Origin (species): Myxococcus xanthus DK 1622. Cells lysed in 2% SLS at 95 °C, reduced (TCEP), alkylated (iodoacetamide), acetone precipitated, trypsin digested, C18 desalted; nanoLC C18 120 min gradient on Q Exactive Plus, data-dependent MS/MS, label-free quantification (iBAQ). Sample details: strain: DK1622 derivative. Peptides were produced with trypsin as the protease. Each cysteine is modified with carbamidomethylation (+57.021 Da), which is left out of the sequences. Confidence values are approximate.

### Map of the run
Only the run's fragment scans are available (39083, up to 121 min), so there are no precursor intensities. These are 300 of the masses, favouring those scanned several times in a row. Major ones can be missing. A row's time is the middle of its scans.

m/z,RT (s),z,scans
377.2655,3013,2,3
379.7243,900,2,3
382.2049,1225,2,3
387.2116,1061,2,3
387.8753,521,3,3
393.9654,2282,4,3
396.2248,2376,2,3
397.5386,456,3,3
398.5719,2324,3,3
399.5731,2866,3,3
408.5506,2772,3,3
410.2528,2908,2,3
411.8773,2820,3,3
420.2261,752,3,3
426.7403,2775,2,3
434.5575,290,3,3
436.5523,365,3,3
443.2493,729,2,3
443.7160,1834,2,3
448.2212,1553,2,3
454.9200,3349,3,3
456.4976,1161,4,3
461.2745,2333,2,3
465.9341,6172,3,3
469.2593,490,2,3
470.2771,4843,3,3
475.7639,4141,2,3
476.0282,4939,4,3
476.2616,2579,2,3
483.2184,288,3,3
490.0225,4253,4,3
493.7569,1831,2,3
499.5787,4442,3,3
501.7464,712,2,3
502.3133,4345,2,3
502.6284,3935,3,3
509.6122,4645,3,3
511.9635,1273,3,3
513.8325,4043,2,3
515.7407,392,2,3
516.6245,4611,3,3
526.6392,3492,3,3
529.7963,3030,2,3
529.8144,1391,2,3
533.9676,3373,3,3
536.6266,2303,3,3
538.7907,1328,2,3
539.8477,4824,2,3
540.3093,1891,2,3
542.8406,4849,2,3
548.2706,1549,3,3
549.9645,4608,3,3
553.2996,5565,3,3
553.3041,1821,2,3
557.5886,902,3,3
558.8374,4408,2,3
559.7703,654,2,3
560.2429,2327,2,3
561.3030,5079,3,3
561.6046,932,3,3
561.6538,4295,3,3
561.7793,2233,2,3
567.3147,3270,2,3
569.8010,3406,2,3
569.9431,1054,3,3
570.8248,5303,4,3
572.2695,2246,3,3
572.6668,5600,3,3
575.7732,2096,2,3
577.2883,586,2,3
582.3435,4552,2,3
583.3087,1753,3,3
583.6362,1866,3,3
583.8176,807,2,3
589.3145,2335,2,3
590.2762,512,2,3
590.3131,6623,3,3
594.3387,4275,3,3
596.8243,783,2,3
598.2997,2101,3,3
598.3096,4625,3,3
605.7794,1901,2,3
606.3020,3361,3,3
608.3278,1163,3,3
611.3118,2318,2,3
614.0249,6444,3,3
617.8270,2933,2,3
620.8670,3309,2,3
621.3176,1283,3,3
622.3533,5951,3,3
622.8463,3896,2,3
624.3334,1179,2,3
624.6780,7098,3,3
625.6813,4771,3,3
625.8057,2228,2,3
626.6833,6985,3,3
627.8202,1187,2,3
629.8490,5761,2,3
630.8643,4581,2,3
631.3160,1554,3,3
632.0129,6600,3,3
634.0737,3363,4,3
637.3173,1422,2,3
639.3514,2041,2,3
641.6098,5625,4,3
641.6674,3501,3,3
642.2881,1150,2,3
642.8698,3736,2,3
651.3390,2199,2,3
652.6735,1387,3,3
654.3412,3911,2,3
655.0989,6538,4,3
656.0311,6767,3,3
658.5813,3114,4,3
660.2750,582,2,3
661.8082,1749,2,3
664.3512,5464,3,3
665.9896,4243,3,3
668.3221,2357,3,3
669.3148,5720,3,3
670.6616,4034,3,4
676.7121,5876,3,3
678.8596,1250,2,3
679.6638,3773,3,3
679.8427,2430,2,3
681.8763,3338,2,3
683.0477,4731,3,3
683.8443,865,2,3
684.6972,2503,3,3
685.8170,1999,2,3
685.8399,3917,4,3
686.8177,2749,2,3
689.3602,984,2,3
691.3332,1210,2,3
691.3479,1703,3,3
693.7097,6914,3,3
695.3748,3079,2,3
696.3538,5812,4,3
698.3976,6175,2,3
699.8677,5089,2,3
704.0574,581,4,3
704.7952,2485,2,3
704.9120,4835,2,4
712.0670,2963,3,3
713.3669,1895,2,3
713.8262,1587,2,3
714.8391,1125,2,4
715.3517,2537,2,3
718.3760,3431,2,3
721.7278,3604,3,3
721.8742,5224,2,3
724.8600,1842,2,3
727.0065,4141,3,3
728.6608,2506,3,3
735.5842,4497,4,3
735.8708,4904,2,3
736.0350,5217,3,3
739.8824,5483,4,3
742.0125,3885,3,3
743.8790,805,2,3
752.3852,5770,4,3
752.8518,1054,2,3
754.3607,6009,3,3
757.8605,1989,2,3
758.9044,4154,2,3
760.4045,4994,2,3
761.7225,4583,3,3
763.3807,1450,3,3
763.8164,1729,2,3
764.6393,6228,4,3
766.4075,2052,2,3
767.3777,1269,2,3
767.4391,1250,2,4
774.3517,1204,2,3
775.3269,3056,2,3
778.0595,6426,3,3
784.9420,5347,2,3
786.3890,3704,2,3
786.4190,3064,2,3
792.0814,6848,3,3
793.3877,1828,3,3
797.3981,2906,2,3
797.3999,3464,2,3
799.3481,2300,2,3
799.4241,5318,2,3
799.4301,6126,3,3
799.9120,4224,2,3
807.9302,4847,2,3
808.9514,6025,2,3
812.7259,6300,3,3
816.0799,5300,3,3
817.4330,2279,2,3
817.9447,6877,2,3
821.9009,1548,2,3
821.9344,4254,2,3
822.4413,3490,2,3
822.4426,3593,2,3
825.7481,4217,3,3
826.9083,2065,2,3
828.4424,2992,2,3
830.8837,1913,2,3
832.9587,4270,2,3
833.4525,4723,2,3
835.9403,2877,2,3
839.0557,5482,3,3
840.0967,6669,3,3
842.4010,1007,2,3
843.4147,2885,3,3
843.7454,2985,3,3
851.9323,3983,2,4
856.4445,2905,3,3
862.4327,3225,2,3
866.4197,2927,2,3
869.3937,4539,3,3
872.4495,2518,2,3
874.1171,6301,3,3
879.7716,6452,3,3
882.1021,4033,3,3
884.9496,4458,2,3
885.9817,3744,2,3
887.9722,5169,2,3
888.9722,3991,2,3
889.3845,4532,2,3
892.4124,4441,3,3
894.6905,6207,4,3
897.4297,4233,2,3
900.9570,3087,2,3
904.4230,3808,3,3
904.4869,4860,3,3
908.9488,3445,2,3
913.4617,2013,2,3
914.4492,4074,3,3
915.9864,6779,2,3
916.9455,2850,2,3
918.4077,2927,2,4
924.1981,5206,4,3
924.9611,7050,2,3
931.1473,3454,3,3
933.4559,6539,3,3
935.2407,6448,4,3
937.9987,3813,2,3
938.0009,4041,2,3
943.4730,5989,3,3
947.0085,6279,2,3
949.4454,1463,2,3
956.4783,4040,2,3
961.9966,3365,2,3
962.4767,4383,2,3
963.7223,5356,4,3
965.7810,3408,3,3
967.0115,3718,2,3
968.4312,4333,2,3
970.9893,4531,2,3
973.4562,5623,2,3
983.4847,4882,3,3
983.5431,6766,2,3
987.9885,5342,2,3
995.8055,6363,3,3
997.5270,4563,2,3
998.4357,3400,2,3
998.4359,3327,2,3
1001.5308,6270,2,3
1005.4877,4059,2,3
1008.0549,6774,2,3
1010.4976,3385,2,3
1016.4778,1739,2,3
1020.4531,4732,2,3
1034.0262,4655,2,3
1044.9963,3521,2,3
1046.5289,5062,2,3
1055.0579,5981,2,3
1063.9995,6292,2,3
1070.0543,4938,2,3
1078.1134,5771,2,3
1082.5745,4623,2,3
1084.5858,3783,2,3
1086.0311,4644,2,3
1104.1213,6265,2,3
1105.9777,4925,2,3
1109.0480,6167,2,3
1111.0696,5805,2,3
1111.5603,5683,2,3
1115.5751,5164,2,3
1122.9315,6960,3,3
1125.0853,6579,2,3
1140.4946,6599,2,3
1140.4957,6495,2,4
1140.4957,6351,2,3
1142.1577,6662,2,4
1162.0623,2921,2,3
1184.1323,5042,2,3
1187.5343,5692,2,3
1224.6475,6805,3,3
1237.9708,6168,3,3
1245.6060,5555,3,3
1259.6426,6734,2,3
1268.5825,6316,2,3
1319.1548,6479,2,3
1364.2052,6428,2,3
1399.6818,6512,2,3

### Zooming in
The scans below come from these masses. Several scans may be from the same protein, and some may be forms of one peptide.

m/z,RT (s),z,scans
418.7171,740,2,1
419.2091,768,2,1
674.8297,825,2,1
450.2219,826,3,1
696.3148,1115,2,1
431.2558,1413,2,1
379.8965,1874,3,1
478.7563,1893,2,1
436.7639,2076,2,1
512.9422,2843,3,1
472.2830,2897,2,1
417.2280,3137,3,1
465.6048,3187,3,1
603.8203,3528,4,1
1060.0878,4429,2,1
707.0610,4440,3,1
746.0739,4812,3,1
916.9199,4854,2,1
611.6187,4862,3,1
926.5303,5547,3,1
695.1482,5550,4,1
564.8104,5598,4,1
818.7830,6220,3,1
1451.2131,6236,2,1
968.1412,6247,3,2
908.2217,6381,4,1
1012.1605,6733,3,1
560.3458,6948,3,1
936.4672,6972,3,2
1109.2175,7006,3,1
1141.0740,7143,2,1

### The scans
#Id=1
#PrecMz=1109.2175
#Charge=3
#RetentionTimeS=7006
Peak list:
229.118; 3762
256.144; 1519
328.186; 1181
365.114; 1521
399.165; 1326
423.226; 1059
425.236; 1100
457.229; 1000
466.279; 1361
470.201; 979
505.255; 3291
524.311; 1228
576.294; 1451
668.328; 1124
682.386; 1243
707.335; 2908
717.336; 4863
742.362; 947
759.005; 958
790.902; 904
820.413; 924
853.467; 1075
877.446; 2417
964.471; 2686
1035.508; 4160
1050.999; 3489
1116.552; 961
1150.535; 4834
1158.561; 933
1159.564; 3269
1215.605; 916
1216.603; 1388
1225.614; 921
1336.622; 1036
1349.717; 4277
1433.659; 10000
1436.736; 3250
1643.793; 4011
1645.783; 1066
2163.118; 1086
Ion assignments:
1433.659  y13
717.336  y13^2
1150.535  y11
1035.508  y10
1643.793  y15
229.118  b2
1050.999  y20^2
505.255  y4
707.335  y6
964.471  y9
877.446  y8
576.294  y5
399.165  int PWD
524.311  int PVLVD
328.186  b3
853.467  b8
1336.622  y12
457.229  b4
470.201  int PWDA
820.413  y7
Call: DLVESPVLVDGTPDGTSPLPWDASGLMAGLCR
Confidence in the match: strong, 90%
Protein: CheW4A (cheW4A, Q8KQ65)

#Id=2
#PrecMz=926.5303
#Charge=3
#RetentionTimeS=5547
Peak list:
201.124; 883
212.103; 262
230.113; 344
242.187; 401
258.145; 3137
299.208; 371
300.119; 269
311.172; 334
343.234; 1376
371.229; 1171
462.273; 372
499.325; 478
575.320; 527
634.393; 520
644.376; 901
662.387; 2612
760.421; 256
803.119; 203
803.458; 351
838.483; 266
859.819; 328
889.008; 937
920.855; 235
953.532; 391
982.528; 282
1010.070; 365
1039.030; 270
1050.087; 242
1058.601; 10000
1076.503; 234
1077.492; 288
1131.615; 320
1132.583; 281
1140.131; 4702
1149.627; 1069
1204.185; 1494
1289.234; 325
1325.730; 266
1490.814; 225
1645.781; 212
Ion assignments:
1140.131  y21^2
258.145  b3
662.387  b6
1204.185  y22^2
343.234  a4
371.229  b4
889.008  y17^2
644.376  b6-H2O
201.124  b2
634.393  a6
499.325  b5
242.187  int LK
953.532  y18^2
462.273  int GLKY
299.208  int GLK
1010.070  y19^2
859.819  y24^3
1289.234  y24^2
1131.615  y21-NH3^2
982.528  y8
1050.087  y20-NH3^2
920.855  precursor-NH3^3
1490.814  y14-NH3
Call: SLGLKYPLEGIVIAGGARPIIYGTYR
Confidence in the match: strong, 85%
Protein: Aminotransferase, class I (MXAN_0531, Q1DEX3)

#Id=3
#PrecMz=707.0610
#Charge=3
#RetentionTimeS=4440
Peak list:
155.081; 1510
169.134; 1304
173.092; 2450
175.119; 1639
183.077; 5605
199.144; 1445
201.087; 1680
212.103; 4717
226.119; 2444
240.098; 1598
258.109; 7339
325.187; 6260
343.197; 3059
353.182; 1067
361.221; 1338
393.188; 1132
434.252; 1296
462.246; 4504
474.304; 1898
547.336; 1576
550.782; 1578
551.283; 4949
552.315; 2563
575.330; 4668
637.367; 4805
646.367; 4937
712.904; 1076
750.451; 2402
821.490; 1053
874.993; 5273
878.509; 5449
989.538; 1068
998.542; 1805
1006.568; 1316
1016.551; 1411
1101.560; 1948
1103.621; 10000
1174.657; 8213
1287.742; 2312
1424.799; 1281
Ion assignments:
1103.621  y10
1174.657  y11
258.109  b3
325.187  int PVQ
183.077  b2-H2O
878.509  y8
874.993  y16^2
646.367  int PVQHIA
637.367  y5
575.330  int PVQHI
462.246  int PVQH
552.315  y10^2
173.092  a2
226.119  int PQ
750.451  y6
1287.742  y12
474.304  y4
998.542  b10-H2O
201.087  b2
175.119  y1
240.098  b3-H2O
1016.551  b10
361.221  y3
1006.568  y9
1424.799  y13
712.904  y13^2
989.538  y9-NH3
353.182  b4-H2O
821.490  y7
Call: EAGLPVQHIAPQGAIYLSVR
Confidence in the match: very strong, 99%
Protein: Aminotransferase, class I (MXAN_0531, Q1DEX3)

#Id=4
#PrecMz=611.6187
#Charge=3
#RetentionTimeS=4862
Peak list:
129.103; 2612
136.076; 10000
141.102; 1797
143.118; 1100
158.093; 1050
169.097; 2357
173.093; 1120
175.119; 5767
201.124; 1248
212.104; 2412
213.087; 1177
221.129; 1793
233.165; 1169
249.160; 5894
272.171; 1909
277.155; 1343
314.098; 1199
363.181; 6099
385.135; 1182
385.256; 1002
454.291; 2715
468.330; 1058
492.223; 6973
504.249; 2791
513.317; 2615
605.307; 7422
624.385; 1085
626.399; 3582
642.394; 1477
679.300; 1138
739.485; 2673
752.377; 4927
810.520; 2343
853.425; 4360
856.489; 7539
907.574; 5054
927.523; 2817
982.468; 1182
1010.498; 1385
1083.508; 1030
Ion assignments:
136.076  imm. Y
605.307  y5
492.223  y4
363.181  y3
249.160  a2
175.119  y1
752.377  y6
853.425  y7
277.155  b2
982.468  y8
679.300  b6
173.093  int TA
158.093  y1-NH3
1083.508  y9
Call: YLDDTAATETFLEGMR
Confidence in the match: very strong, 99%
Protein: Aminotransferase, class I (MXAN_0531, Q1DEX3)
Probably co-isolated: RLVVSSVDAPALLQLPR/3 at m/z 612.04, with y2 272.171, y3 385.256, b4 468.330, y4 513.317, y5 626.399, b6 642.394, y6 739.485, y7 810.520, b8 856.489, y8 907.574, b9 927.523

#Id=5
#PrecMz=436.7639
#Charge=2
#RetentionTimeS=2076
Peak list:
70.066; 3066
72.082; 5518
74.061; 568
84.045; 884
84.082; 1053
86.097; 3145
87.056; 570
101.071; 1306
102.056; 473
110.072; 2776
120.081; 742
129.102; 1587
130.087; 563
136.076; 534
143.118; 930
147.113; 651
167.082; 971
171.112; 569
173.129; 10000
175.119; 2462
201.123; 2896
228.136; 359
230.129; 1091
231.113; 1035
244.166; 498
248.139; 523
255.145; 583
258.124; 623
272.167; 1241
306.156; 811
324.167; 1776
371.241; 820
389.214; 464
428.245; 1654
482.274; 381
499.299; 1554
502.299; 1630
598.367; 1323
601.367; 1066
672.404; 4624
Ion assignments:
173.129  a2
72.082  imm. V
672.404  y6
86.097  imm. L/I
201.123  b2
175.119  y1
502.299  y4
601.367  y5
143.118  int VA-CO
171.112  int VA
74.061  a1
244.166  a3
389.214  y3
Call: TVAVLVDR
Confidence in the match: very strong, 99%
Protein: CheW4A (cheW4A, Q8KQ65)

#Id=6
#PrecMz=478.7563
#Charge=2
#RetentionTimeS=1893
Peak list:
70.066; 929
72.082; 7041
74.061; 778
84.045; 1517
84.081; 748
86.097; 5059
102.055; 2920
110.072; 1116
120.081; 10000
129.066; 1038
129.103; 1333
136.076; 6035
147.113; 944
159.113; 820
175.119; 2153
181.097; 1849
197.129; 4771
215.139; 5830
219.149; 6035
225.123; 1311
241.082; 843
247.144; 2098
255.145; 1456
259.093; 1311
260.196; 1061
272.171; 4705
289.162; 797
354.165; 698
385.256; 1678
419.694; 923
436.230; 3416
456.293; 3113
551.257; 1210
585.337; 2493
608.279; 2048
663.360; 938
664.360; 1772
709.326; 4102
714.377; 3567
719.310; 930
Ion assignments:
215.139  a2
86.097  imm. L/I
272.171  y2
714.377  y6
456.293  y4
102.055  a1
585.337  y5
175.119  y1
385.256  y3
84.045  imm. E-H2O
255.145  y2-NH3
225.123  b2-H2O
70.066  imm. P
354.165  b3-H2O
Call: EIEEALPR
Confidence in the match: very strong, 99%
Protein: Aminotransferase, class I (MXAN_0531, Q1DEX3)

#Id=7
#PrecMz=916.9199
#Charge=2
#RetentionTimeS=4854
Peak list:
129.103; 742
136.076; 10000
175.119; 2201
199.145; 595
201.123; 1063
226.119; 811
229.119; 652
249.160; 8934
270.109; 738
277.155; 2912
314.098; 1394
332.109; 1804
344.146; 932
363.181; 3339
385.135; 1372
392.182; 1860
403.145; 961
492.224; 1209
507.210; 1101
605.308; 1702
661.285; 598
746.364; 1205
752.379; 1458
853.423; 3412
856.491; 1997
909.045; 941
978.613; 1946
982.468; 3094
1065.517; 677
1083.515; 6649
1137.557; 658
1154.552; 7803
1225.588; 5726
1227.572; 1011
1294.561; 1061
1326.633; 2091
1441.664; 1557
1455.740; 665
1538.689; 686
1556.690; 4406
The same neutral mass as scan 4, at another charge and at about the same time. The peaks in common include that scan's y1, y3, y4, y5, y6, y7, y8 and y9.
Ion assignments:
136.076  imm. Y
249.160  a2
1154.552  y10
1083.515  y9
1225.588  y11
1556.690  y14
853.423  y7
363.181  y3
982.468  y8
277.155  b2
175.119  y1
1326.633  y12
392.182  b3
332.109  int DDT
605.308  y5
1441.664  y13
752.379  y6
314.098  int DDT-H2O
492.224  y4
507.210  b4
201.123  int LD-CO
403.145  int DDTA
344.146  int LDD
1538.689  y14-H2O
229.119  int LD
661.285  b6-H2O
Call: YLDDTAATETFLEGMR
Confidence in the match: very strong, 99%
Protein: Aminotransferase, class I (MXAN_0531, Q1DEX3)

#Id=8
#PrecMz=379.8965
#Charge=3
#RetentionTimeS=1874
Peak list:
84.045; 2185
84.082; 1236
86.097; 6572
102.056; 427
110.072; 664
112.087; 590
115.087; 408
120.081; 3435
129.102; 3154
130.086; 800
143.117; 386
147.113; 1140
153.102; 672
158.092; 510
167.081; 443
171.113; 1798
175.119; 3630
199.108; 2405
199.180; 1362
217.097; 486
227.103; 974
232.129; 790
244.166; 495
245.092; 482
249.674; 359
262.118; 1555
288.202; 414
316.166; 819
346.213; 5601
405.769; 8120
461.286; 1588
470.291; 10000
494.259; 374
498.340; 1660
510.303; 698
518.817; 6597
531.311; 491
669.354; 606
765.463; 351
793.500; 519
Ion assignments:
470.291  y8^2
405.769  y7^2
518.817  y9^2
86.097  imm. L/I
346.213  y9^3
175.119  y1
199.108  b2
84.045  imm. E-H2O
171.113  a2
498.340  y4
461.286  y8-H2O^2
227.103  int PE
510.303  y9-NH3^2
112.087  imm. R-NH3
793.500  y7-NH3
158.092  y1-NH3
102.056  imm. E
288.202  y2
249.674  y4^2
Call: TPEGVRPLLR
Confidence in the match: very strong, 99%
Protein: CheW4A (cheW4A, Q8KQ65)

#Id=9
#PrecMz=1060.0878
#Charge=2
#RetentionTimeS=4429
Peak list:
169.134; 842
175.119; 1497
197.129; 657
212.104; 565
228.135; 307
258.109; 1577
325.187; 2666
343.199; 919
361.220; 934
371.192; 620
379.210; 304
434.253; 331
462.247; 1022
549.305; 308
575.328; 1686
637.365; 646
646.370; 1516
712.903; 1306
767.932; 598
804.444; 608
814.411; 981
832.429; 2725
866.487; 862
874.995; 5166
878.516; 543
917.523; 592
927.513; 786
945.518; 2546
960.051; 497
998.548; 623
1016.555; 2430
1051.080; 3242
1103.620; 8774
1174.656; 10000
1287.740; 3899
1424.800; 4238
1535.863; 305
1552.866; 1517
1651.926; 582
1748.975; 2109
Same neutral mass as scan 3, in a different charge state and at about the same time. The peaks in common include that scan's y5, y8, y10, y11, y12, y13, y13^2 and y16^2.
Ion assignments:
1174.656  y11
1103.620  y10
874.995  y16^2
1424.800  y13
1287.740  y12
1051.080  precursor-H2O^2
832.429  b8
325.187  int PVQ
945.518  b9
1016.555  b10
1748.975  y16
575.328  int PVQHI
258.109  b3
1552.866  y14
646.370  int PVQHIA
175.119  y1
712.903  y13^2
462.247  int PVQH
814.411  b8-H2O
361.220  y3
343.199  a4
866.487  y16-NH3^2
169.134  int PV-CO
927.513  b9-H2O
197.129  int PV
637.365  y5
998.548  b10-H2O
371.192  b4
767.932  y14-H2O^2
917.523  a9
1651.926  y15
878.516  y8
960.051  y18^2
549.305  b6-H2O
228.135  int VQ
379.210  int QHI
Call: EAGLPVQHIAPQGAIYLSVR
Confidence in the match: very strong, 99%
Protein: Aminotransferase, class I (MXAN_0531, Q1DEX3)

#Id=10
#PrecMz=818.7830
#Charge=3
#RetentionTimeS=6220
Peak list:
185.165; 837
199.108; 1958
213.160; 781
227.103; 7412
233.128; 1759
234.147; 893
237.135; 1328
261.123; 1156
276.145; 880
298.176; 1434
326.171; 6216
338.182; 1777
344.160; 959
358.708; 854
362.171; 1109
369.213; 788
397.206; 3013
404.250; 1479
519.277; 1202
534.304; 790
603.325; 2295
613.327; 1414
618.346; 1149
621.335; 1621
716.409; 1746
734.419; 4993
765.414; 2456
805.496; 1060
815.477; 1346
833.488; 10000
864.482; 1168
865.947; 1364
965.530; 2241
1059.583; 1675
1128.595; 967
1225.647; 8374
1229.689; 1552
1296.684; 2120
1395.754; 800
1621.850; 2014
Ion assignments:
833.488  b8
1225.647  y11
227.103  int PE
326.171  int VPE
734.419  b7
397.206  int PEVA
765.414  y7
603.325  b6-H2O
965.530  y9
1296.684  y12
1621.850  y15
199.108  int TP
338.182  b3
233.128  int PY-CO
716.409  b7-H2O
1059.583  b10
621.335  b6
1229.689  b12
404.250  y4
298.176  int VTP
613.327  y11^2
815.477  b8-H2O
237.135  b2
519.277  y5
864.482  y8
261.123  int PY
618.346  y6
362.171  int PYT
805.496  a8
1128.595  y10
344.160  int PYT-H2O
234.147  y2
358.708  b7-H2O^2
185.165  int LV-CO
1395.754  y13
534.304  b5
213.160  int LV
Call: HVTPVSLVPEVAPYTVFVDGISK
Confidence in the match: very strong, 99%
Protein: Aminotransferase, class I (MXAN_0531, Q1DEX3)

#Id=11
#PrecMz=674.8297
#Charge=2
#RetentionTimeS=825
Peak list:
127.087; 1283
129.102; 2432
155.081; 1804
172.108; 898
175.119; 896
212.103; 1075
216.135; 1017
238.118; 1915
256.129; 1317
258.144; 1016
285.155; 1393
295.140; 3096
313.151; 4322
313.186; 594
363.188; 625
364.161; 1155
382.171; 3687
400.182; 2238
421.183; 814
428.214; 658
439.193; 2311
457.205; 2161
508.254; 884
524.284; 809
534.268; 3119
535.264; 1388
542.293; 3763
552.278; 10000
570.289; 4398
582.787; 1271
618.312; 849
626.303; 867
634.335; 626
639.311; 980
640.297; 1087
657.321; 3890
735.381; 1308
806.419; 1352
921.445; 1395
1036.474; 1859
Ion assignments:
1036.474  y10
921.445  y9
535.264  y5
806.419  y8
735.381  y7
582.787  y11^2
175.119  y1
626.303  y12^2
428.214  b4
634.335  y6
313.186  b3
Call: PSKDDATVGTMAR
Confidence in the match: very strong, 99%
Protein: Aminotransferase, class I (MXAN_0531, Q1DEX3)

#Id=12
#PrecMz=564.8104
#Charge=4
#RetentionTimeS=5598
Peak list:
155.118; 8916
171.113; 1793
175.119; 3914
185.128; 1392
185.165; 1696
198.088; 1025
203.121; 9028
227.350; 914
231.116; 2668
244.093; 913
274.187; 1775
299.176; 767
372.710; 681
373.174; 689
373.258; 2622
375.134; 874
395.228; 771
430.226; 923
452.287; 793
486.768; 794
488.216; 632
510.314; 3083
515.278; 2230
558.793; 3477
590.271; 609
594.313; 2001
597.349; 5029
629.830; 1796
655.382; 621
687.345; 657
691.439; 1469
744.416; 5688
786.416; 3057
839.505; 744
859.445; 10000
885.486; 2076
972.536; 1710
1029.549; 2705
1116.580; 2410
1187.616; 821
Ion assignments:
859.445  y7
203.121  a2
744.416  y6
597.349  y5
175.119  y1
558.793  y10^2
510.314  y4
786.416  b7
1029.549  y9
231.116  b2
373.258  y3
1116.580  y10
515.278  y9^2
885.486  b8
594.313  y11^2
629.830  y12^2
171.113  int AV
274.187  y2
972.536  y8
185.128  int LA
430.226  y7^2
244.093  int EN
375.134  int MEN
1187.616  y11
486.768  y8^2
299.176  y5^2
373.174  int SGLD
372.710  y6^2
488.216  int MENL
Call: VMENLKAVLAASGLDFSHVVR
Confidence in the match: very strong, 99%
Protein: Protein DfrA (dfrA, O52178)

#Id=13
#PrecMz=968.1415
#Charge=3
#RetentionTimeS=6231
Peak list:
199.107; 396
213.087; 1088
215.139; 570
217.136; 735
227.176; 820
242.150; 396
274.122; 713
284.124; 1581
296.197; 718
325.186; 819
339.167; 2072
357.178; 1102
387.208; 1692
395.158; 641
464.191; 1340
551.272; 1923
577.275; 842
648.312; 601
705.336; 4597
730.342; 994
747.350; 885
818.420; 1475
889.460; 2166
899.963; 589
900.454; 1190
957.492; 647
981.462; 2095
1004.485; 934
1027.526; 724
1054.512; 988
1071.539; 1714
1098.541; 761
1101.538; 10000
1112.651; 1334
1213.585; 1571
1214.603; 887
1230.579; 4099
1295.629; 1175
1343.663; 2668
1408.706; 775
Ion assignments:
1101.538  y10
705.336  y6
1230.579  y11
1343.663  y12
889.460  y8
551.272  y10^2
1071.539  b9
387.208  b3
284.124  int PDA
818.420  y7
464.191  y3
357.178  int PTGT
213.087  int PD
1054.512  b9-NH3
1004.485  y9
747.350  b6
577.275  y4
227.176  b2
325.186  int PLN
274.122  int LC
957.492  b8
648.312  y5
199.107  int PT
242.150  int ALG
Call: LLCLCSPLNPTGTMIEPDALGAICER via the M+1 peak
Confidence in the match: very strong, 99%
Protein: Aminotransferase, class I (MXAN_0531, Q1DEX3)

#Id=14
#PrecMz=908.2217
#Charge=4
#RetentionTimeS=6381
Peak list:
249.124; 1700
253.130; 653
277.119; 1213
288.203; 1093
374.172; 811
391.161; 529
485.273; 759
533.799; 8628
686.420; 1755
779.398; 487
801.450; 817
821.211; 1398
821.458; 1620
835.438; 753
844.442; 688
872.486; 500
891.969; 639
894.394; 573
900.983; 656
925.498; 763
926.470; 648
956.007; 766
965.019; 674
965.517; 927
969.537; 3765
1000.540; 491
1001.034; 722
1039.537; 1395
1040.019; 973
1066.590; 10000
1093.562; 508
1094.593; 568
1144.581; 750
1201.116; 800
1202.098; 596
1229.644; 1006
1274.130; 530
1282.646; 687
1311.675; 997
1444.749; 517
Ion assignments:
1066.590  y10
533.799  y10^2
969.537  y9
686.420  y6
249.124  a2
277.119  b2
288.203  y2
1229.644  y11
965.517  b17^2 iso1
801.450  y7
374.172  b3
1201.116  b22^2
956.007  b17-H2O^2
485.273  y9^2
835.438  b15-H2O^2
1001.034  b18^2 iso1
844.442  b15^2
1282.646  b23^2
965.019  b17^2
900.983  b16^2
891.969  b16-H2O^2
1274.130  b23-NH3^2
1444.749  b12
1093.562  b20^2
872.486  y8
1000.540  b18^2
Call: EFPIPDPLREHITAALQAGETNYPPADGVLELR
Confidence in the match: strong, 90%
Protein: Aminotransferase, class I (MXAN_0531, Q1DEX3)

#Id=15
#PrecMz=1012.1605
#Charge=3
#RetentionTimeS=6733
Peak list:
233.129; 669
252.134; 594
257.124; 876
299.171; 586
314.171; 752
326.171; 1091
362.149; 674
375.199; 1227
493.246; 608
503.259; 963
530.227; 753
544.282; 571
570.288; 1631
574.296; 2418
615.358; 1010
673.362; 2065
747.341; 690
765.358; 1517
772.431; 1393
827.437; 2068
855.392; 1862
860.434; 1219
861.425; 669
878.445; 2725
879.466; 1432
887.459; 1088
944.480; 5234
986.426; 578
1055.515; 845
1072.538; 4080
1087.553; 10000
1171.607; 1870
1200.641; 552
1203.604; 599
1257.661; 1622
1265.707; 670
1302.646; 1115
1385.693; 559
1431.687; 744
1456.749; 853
Ion assignments:
944.480  y9
1072.538  y10
878.445  b8
574.296  y5
673.362  y6
1171.607  y11
765.358  b7
772.431  y7
375.199  y3
860.434  b8-H2O
1302.646  y12
326.171  int PLD
887.459  y8
503.259  y4
1055.515  y10-NH3
530.227  int PATME
314.171  int DVV
1431.687  y13
362.149  b3-H2O
861.425  b8-NH3
493.246  b4
1203.604  b11
252.134  y4^2
299.171  int GQI
Call: MTFLSGQIPLDPATMEMVQGDVVAQAER
Confidence in the match: very strong, 99%
Protein: Protein DfrA (dfrA, O52178)

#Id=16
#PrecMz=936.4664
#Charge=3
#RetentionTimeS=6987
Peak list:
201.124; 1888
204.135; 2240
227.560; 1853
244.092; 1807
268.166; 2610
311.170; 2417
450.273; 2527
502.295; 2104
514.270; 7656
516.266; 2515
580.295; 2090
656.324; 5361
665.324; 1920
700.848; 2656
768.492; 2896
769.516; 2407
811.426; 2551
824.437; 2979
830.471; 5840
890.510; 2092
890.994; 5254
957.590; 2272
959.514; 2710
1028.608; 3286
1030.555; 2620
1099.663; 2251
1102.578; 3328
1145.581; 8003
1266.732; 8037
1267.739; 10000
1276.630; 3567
Ion assignments:
1145.581  y10
830.471  y7
1276.630  y11
1102.578  b11
959.514  y8
1030.555  y9
268.166  b3
502.295  y4
Call: LPGMYLAVDAAGTSALMDAETVQEVVR
Confidence in the match: strong, 90%
Protein: CheW4A (cheW4A, Q8KQ65)

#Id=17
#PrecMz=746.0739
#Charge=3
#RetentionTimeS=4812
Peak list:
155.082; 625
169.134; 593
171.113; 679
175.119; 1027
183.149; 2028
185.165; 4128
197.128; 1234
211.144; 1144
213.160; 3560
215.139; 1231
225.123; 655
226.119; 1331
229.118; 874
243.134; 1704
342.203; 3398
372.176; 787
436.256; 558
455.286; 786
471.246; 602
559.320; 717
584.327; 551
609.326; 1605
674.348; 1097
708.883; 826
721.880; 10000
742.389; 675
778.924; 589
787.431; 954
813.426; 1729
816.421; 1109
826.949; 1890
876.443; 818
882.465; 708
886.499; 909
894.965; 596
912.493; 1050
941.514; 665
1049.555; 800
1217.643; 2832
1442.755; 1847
Ion assignments:
721.880  y14^2
185.165  a2
213.160  b2
342.203  b3
1217.643  y11
183.149  int PL-CO
826.949  b17^2
1442.755  y14
813.426  y7
243.134  int EL
609.326  y11^2
226.119  int PGA
215.139  int EL-CO
211.144  int PL
912.493  y8
175.119  y1
229.118  int VE
1049.555  y9
372.176  int ELE
455.286  b4
882.465  y17-H2O^2
171.113  int VA
742.389  y6
225.123  int EL-H2O
155.082  int PG
471.246  int VELE
436.256  int PLPGA
584.327  b5
Call: LVELEPLPGAPAHVAGTFVYR
Confidence in the match: very strong, 99%
Protein: CheW4A (cheW4A, Q8KQ65)

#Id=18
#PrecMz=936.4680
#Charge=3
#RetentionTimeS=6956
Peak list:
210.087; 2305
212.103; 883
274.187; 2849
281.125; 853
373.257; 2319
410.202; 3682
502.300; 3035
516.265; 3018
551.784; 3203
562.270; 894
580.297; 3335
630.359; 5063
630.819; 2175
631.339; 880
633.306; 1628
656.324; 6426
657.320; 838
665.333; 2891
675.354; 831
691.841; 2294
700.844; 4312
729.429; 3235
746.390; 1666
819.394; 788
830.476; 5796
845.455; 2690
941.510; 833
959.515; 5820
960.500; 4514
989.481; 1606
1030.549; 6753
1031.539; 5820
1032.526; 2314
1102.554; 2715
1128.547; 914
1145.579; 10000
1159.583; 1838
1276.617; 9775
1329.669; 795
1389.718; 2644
The same precursor as scan 16. Recurring here: that scan's b11, y4, y7, y8, y9, y10 and y11.
Ion assignments:
1145.579  y10
1276.617  y11
1030.549  y9
959.515  y8
1031.539  b10
830.476  y7
630.359  y5
960.500  b9
729.429  y6
502.300  y4
274.187  y2
1102.554  b11
845.455  b8
1389.718  y12
373.257  y3
1159.583  b12
746.390  b7
633.306  int PGMYLA
1128.547  y10-NH3
562.270  b5
941.510  y8-H2O
675.354  b6
1329.669  b14-H2O
Call: LPGMYLAVDAAGTSALMDAETVQEVVR
Confidence in the match: very strong, 98%
Protein: CheW4A (cheW4A, Q8KQ65)

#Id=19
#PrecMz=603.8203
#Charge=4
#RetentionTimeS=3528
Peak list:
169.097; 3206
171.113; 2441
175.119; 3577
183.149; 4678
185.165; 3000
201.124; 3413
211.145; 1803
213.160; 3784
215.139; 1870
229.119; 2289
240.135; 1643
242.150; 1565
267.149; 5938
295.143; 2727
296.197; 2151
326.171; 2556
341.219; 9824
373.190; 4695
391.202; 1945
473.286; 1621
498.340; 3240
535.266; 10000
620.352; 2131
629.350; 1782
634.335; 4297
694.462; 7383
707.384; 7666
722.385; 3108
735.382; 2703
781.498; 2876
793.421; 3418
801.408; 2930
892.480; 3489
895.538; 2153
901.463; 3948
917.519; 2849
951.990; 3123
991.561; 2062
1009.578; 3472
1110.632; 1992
Compared with scan 11, this peptide measures about 1063.61 Da heavier. Recurring here: that scan's y1, y5, y6 and y7.
Ion assignments:
535.266  y5
634.335  y6
901.463  y17^2
175.119  y1
169.097  b2
951.990  y18^2
801.408  y15^2
735.382  y7
326.171  int PLD
Call: APLDLTSLPRPSKDDATVGTMAR
Confidence in the match: strong, 90%
Protein: Aminotransferase, class I (MXAN_0531, Q1DEX3)

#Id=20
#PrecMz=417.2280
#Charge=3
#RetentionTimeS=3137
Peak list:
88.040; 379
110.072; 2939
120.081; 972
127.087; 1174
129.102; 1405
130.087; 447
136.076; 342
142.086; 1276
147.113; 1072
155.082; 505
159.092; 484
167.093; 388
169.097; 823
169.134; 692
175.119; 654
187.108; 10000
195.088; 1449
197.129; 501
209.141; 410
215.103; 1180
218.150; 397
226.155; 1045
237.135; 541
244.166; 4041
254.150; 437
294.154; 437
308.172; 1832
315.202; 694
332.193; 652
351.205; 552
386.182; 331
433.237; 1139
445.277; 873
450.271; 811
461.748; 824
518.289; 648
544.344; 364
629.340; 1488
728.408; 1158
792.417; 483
Ion assignments:
187.108  a2
244.166  y2
110.072  imm. H
308.172  int LGH
629.340  y6
195.088  int GH
129.102  y1-H2O
215.103  b2
728.408  y7
433.237  y8^2
147.113  y1
226.155  y2-H2O
461.748  y9^2
169.097  int AP
315.202  y3
518.289  y10^2
237.135  int HV
159.092  imm. W
130.087  y1-NH3
294.154  int GHV
209.141  int HV-CO
167.093  int GH-CO
88.040  a1
386.182  int GAWA
Call: DVLGHVGAWAPK
Confidence in the match: very strong, 99%
Protein: Aminotransferase, class I (MXAN_0531, Q1DEX3)

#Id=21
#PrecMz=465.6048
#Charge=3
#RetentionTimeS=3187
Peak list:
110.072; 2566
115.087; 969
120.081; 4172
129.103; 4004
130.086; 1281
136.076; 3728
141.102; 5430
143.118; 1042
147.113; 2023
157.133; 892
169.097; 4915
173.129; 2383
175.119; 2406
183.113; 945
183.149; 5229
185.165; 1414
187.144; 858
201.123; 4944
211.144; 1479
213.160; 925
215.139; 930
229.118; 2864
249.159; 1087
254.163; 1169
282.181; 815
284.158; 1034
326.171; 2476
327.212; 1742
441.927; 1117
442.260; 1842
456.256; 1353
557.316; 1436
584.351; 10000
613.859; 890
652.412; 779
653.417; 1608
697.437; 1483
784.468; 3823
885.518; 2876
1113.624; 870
Ion assignments:
584.351  y5
141.102  a2
169.097  b2
129.103  y1-H2O
784.468  y7
885.518  y8
326.171  int PLD
147.113  y1
697.437  y6
557.316  y10^2
130.086  y1-NH3
441.927  y12^3
613.859  y11^2
1113.624  y10
282.181  b3
Call: APLDLTSLPRPSK
Confidence in the match: very strong, 99%
Protein: Aminotransferase, class I (MXAN_0531, Q1DEX3)

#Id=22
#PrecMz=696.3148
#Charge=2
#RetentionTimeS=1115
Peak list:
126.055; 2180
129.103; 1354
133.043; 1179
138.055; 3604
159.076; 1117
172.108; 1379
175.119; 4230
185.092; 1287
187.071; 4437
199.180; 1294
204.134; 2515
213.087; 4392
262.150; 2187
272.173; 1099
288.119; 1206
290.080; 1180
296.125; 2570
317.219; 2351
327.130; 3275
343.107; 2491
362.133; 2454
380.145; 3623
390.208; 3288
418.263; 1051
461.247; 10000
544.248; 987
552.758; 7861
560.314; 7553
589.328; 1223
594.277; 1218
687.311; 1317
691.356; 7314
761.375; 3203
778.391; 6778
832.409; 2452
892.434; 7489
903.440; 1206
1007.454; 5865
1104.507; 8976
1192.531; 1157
Ion assignments:
461.247  y4
1104.507  y10
552.758  y10^2
560.314  y5
892.434  y8
691.356  y6
778.391  y7
1007.454  y9
187.071  b2
213.087  int PD
175.119  y1
390.208  y3
327.130  int PDN
262.150  y2
687.311  precursor-H2O^2
185.092  int PD-CO
594.277  y11-H2O^2
288.119  b3
159.076  a2
544.248  y10-NH3^2
Call: ADTPDNSMVAQSR
Confidence in the match: very strong, 99%
Protein: CheW4A (cheW4A, Q8KQ65)

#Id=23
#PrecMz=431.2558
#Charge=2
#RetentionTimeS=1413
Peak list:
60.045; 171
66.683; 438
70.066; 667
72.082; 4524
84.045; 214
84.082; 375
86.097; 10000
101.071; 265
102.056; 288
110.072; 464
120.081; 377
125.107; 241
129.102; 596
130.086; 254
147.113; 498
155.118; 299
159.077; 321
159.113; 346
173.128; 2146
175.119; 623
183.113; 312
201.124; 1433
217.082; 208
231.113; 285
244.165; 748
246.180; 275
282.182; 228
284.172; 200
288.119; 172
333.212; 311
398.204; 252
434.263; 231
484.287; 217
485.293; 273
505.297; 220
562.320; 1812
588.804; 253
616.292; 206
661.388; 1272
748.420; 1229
Ion assignments:
86.097  imm. L/I
72.082  imm. V
173.128  a2
562.320  y6
201.124  b2
661.388  y7
748.420  y8
129.102  y1-H2O
147.113  y1
84.082  imm. K-NH3
183.113  b2-H2O
333.212  y3
246.180  y2
130.086  y1-NH3
434.263  y4
282.182  b3-H2O
505.297  y5
60.045  imm. S
Call: LSVGATSVK
Confidence in the match: very strong, 99%
Protein: Aminotransferase, class I (MXAN_0531, Q1DEX3)

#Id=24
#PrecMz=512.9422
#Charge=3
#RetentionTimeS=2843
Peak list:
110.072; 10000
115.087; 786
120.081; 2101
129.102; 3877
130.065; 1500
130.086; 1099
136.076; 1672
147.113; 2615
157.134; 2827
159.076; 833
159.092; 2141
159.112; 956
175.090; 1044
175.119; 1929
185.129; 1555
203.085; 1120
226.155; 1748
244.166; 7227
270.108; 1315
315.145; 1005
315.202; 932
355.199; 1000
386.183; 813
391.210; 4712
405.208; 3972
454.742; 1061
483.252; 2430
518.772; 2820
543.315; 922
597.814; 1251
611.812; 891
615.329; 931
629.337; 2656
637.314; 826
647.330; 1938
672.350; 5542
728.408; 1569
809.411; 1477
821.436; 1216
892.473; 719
Relative to scan 20, this peptide measures about 287.14 Da heavier. The peaks in common include that scan's y1, y2, y3, y6 and y7.
Ion assignments:
110.072  imm. H
244.166  y2
672.350  b6
405.208  b7^2
129.102  y1-H2O
518.772  b10^2
629.337  y6
147.113  y1
483.252  b9^2
159.092  imm. W
647.330  b12^2
226.155  y2-H2O
728.408  y7
809.411  b7
130.086  y1-NH3
454.742  b8^2
315.145  int GAW
315.202  y3
615.329  b5
611.812  b11^2
386.183  int GAWA
Call: MRDVLGHVGAWAPK
Confidence in the match: very strong, 99%
Protein: Aminotransferase, class I (MXAN_0531, Q1DEX3)

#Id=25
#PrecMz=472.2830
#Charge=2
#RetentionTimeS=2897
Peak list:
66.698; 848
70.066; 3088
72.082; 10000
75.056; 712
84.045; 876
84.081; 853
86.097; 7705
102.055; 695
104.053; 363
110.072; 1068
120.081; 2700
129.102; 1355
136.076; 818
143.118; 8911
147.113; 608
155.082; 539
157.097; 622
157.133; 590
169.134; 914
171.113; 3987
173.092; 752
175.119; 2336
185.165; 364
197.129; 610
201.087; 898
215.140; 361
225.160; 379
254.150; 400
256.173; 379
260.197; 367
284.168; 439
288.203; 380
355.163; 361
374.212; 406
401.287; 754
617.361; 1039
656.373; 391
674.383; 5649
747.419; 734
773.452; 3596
Ion assignments:
72.082  imm. V
143.118  a2
86.097  imm. L/I
674.383  y6
171.113  b2
773.452  y7
175.119  y1
129.102  int VG-CO
617.361  y5
84.045  imm. E-H2O
401.287  y3
102.055  imm. E
157.097  int VG
288.203  y2
Call: GIVGSEILR
Confidence in the match: very strong, 99%
Protein: Aminotransferase, class I (MXAN_0531, Q1DEX3)

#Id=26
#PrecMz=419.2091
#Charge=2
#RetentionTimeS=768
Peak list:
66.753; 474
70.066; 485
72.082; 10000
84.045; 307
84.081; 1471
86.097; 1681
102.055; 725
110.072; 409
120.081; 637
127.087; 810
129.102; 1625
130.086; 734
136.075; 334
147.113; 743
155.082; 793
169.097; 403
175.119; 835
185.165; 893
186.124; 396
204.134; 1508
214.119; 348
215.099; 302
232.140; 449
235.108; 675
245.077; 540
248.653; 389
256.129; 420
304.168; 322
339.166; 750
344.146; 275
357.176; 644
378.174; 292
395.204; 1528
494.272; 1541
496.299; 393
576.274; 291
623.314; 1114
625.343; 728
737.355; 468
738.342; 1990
Ion assignments:
72.082  imm. V
738.342  y6
494.272  y4
395.204  y3
623.314  y5
175.119  y1
102.055  imm. E
245.077  int N[Deamidated]E
232.140  y2
136.075  imm. Y
84.045  imm. E-H2O
215.099  b2
378.174  y3-NH3
344.146  b3
Call: VN[Deamidated]EVYGR
Confidence in the match: very strong, 99%
Protein: Protein DfrA (dfrA, O52178)

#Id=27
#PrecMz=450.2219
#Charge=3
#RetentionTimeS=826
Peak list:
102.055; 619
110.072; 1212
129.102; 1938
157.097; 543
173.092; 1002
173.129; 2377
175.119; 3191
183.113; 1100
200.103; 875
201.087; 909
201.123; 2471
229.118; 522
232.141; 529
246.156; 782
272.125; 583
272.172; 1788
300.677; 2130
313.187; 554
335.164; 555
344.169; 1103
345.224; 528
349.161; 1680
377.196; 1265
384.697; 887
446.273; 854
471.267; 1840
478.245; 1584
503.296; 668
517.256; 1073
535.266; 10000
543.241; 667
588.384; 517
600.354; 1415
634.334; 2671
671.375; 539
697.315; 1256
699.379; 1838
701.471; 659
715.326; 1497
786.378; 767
The same neutral mass as scan 11, at another charge and at about the same time. Recurring here: that scan's b3, y1, y5 and y6.
Ion assignments:
535.266  y5
175.119  y1
634.334  y6
201.123  int TV
173.129  int TV-CO
349.161  b7-H2O^2
478.245  y4
715.326  b7
377.196  y3
697.315  b7-H2O
183.113  int TV-H2O
517.256  y5-H2O
173.092  int AT
246.156  y2
543.241  b5
272.125  b5^2
313.187  b3
157.097  b3^2
Call: PSKDDATVGTMAR
Confidence in the match: very strong, 99%
Protein: Aminotransferase, class I (MXAN_0531, Q1DEX3)

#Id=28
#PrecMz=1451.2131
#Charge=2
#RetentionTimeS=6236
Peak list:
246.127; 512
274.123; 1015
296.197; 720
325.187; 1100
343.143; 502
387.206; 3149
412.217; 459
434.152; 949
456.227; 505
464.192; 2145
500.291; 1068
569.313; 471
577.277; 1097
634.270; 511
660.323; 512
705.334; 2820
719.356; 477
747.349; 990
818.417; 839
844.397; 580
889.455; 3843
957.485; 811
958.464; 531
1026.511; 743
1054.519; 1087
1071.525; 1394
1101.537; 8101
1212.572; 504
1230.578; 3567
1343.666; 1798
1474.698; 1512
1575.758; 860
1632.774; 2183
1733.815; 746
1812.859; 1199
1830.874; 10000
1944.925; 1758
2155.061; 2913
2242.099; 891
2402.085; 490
Ion assignments:
1830.874  y17
1101.537  y10
889.455  y8
1230.578  y11
387.206  b3
2155.061  y20
705.334  y6
1632.774  y15
464.192  y3
1343.666  y12
1944.925  y18
1474.698  y13
1071.525  b9
1812.859  y17-H2O
325.187  int PLN
577.277  y4
1054.519  b9-NH3
500.291  b4
274.123  int LC
747.349  b6
434.152  int CLC
2242.099  y21
1575.758  y14
818.417  y7
957.485  b8
1733.815  y16
844.397  b7
246.127  int LC-CO
660.323  b5
1212.572  y11-H2O
2402.085  y22
719.356  a6
412.217  int SPLN
Call: LLCLCSPLNPTGTMIEPDALGAICER
Confidence in the match: strong, 90%
Protein: Aminotransferase, class I (MXAN_0531, Q1DEX3)

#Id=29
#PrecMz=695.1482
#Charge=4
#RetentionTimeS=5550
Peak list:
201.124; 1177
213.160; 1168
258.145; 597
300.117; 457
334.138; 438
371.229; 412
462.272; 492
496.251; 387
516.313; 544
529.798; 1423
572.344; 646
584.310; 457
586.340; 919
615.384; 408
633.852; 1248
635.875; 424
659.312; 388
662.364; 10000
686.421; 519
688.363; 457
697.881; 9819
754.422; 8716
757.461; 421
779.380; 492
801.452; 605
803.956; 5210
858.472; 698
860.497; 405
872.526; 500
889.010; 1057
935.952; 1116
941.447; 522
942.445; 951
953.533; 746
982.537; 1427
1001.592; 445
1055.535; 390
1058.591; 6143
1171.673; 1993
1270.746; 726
Same neutral mass as scan 2, in a different charge state and at about the same time. Shared peaks include scan 2's b2, b3, b4, y8, y17^2 and y18^2.
Ion assignments:
662.364  y12^2
697.881  y13^2
754.422  y14^2
1058.591  b10
803.956  y15^2
1171.673  b11
982.537  y8
529.798  b10^2
633.852  y11^2
201.124  b2
213.160  int IV
889.010  y17^2
586.340  b11^2
953.533  y18^2
1270.746  b12
258.145  b3
872.526  b8
462.272  int GLKY
635.875  b12^2
371.229  b4
860.497  y16^2
659.312  y5
496.251  y4
Call: SLGLKYPLEGIVIAGGARPIIYGTYR
Confidence in the match: very strong, 99%
Protein: Aminotransferase, class I (MXAN_0531, Q1DEX3)

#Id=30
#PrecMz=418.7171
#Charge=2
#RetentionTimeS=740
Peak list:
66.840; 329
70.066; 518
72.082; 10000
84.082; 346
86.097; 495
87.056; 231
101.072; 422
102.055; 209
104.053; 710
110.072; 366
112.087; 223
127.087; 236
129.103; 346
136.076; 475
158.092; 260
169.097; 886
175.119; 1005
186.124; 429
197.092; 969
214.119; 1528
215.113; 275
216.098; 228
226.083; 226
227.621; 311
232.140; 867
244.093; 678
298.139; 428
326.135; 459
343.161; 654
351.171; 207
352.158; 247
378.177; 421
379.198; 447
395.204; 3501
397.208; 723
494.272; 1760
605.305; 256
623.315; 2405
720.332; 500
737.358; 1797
Relative to scan 26, the neutral mass is about 0.98 Da lighter. Shared peaks include that scan's y1, y2, y3, y4 and y5. Moved by the same mass: scan 26's b2 to 214.119, b3 to 343.161, y6 to 737.358.
Ion assignments:
72.082  imm. V
395.204  y3
623.315  y5
737.358  y6
494.272  y4
214.119  b2
175.119  y1
197.092  b2-NH3
232.140  y2
244.093  int NE
343.161  b3
720.332  y6-NH3
136.076  imm. Y
326.135  b3-NH3
186.124  a2
378.177  y3-NH3
215.113  y2-NH3
158.092  y1-NH3
87.056  imm. N
216.098  int NE-CO
226.083  int NE-H2O
112.087  imm. R-NH3
102.055  imm. E
Call: VNEVYGR
Confidence in the match: very strong, 99%
Protein: Protein DfrA (dfrA, O52178)

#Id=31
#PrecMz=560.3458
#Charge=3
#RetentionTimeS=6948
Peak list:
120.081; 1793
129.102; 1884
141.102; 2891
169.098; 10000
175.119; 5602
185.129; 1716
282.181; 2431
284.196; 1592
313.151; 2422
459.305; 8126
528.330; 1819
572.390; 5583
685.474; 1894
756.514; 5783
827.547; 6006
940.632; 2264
Ion assignments:
169.098  int PA
459.305  y4
827.547  y8
756.514  y7
175.119  y1
572.390  y5
141.102  int PA-CO
282.181  int PAI
313.151  b4
940.632  y9
685.474  y6
528.330  y10^2
185.129  int AI
284.196  int AIV
Call: GSPAIVVDLAALLGVKR
Confidence in the match: very strong, 99%
Protein: CheW4A (cheW4A, Q8KQ65)

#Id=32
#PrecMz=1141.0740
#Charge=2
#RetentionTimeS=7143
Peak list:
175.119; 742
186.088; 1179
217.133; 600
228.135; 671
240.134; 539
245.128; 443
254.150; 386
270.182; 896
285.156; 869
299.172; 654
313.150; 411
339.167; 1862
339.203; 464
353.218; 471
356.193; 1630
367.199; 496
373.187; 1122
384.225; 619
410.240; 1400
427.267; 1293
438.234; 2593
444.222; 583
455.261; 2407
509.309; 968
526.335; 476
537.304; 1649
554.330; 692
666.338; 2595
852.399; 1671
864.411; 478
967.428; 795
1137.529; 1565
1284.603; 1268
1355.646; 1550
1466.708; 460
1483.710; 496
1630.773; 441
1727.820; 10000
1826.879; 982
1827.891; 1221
Ion assignments:
1727.820  y15
666.338  y5
438.234  b5-NH3
455.261  b5
339.167  b4-NH3
852.399  y7
537.304  b6-NH3
356.193  b4
1137.529  y10
1355.646  y12
427.267  a5
1284.603  y11
1827.891  y16 iso1
186.088  b2
373.187  int PFQ
1826.879  y16
270.182  int LGV
285.156  int NLG
967.428  y8
175.119  y1
554.330  b6
228.135  int NL
299.172  b3
384.225  int NLGV
217.133  int PF-CO
444.222  int PFQA
1483.710  y13
864.411  y15^2
526.335  a6
353.218  int GVVP
245.128  int PF
1630.773  y14
Call: ANLGVVPFQAFGLDADTGWFR
Confidence in the match: very strong, 98%
Protein: Aminotransferase, class I (MXAN_0531, Q1DEX3)

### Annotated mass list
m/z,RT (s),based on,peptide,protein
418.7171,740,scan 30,VNEVYGR,dfrA
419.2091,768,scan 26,VN[Deamidated]EVYGR,dfrA
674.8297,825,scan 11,PSKDDATVGTMAR,"Aminotransferase, class I (Q1DEX3)"
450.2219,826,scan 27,PSKDDATVGTMAR,"Aminotransferase, class I (Q1DEX3)"
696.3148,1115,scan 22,ADTPDNSMVAQSR,cheW4A
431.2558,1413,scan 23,LSVGATSVK,"Aminotransferase, class I (Q1DEX3)"
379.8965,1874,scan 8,TPEGVRPLLR,cheW4A
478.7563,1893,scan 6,EIEEALPR,"Aminotransferase, class I (Q1DEX3)"
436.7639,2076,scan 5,TVAVLVDR,cheW4A
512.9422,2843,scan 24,MRDVLGHVGAWAPK,"Aminotransferase, class I (Q1DEX3)"
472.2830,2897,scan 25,GIVGSEILR,"Aminotransferase, class I (Q1DEX3)"
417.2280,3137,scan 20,DVLGHVGAWAPK,"Aminotransferase, class I (Q1DEX3)"
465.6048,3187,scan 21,APLDLTSLPRPSK,"Aminotransferase, class I (Q1DEX3)"
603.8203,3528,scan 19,APLDLTSLPRPSKDDATVGTMAR,"Aminotransferase, class I (Q1DEX3)"
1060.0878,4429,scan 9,EAGLPVQHIAPQGAIYLSVR,"Aminotransferase, class I (Q1DEX3)"
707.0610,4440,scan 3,EAGLPVQHIAPQGAIYLSVR,"Aminotransferase, class I (Q1DEX3)"
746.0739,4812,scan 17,LVELEPLPGAPAHVAGTFVYR,cheW4A
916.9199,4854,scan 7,YLDDTAATETFLEGMR,"Aminotransferase, class I (Q1DEX3)"
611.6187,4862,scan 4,YLDDTAATETFLEGMR,"Aminotransferase, class I (Q1DEX3)"
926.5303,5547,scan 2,SLGLKYPLEGIVIAGGARPIIYGTYR,"Aminotransferase, class I (Q1DEX3)"
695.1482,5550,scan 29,SLGLKYPLEGIVIAGGARPIIYGTYR,"Aminotransferase, class I (Q1DEX3)"
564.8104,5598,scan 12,VMENLKAVLAASGLDFSHVVR,dfrA
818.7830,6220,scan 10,HVTPVSLVPEVAPYTVFVDGISK,"Aminotransferase, class I (Q1DEX3)"
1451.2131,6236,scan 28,LLCLCSPLNPTGTMIEPDALGAICER,"Aminotransferase, class I (Q1DEX3)"
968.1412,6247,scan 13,LLCLCSPLNPTGTMIEPDALGAICER via the M+1 peak,"Aminotransferase, class I (Q1DEX3)"
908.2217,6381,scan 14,EFPIPDPLREHITAALQAGETNYPPADGVLELR,"Aminotransferase, class I (Q1DEX3)"
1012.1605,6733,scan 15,MTFLSGQIPLDPATMEMVQGDVVAQAER,dfrA
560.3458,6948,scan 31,GSPAIVVDLAALLGVKR,cheW4A
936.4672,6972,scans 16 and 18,LPGMYLAVDAAGTSALMDAETVQEVVR,cheW4A
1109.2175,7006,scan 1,DLVESPVLVDGTPDGTSPLPWDASGLMAGLCR,cheW4A
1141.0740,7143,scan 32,ANLGVVPFQAFGLDADTGWFR,"Aminotransferase, class I (Q1DEX3)"

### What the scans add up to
- Scans 1, 5, 8, 16, 17, 18, 22 and 31: 7 peptides of CheW4A (cheW4A, Q8KQ65). These scans cover residues 2-14, 45-109, 126-133 and 136-177 of its 188 residues.
- Scans 2, 3, 4, 6, 7, 9, 10, 11, 13, 14, 19, 20, 21, 23, 24, 25, 27, 28, 29 and 32: 15 peptides of Aminotransferase, class I (MXAN_0531, Q1DEX3). These scans cover residues 2-33, 60-92, 102-127, 183-208, 242-264, 286-299, 308-323, 342-361 and 384-421 of its 434 residues.
- Scans 12, 15, 26 and 30: 3 peptides of Protein DfrA (dfrA, O52178). These scans cover residues 32-80 and 94-100 of its 131 residues.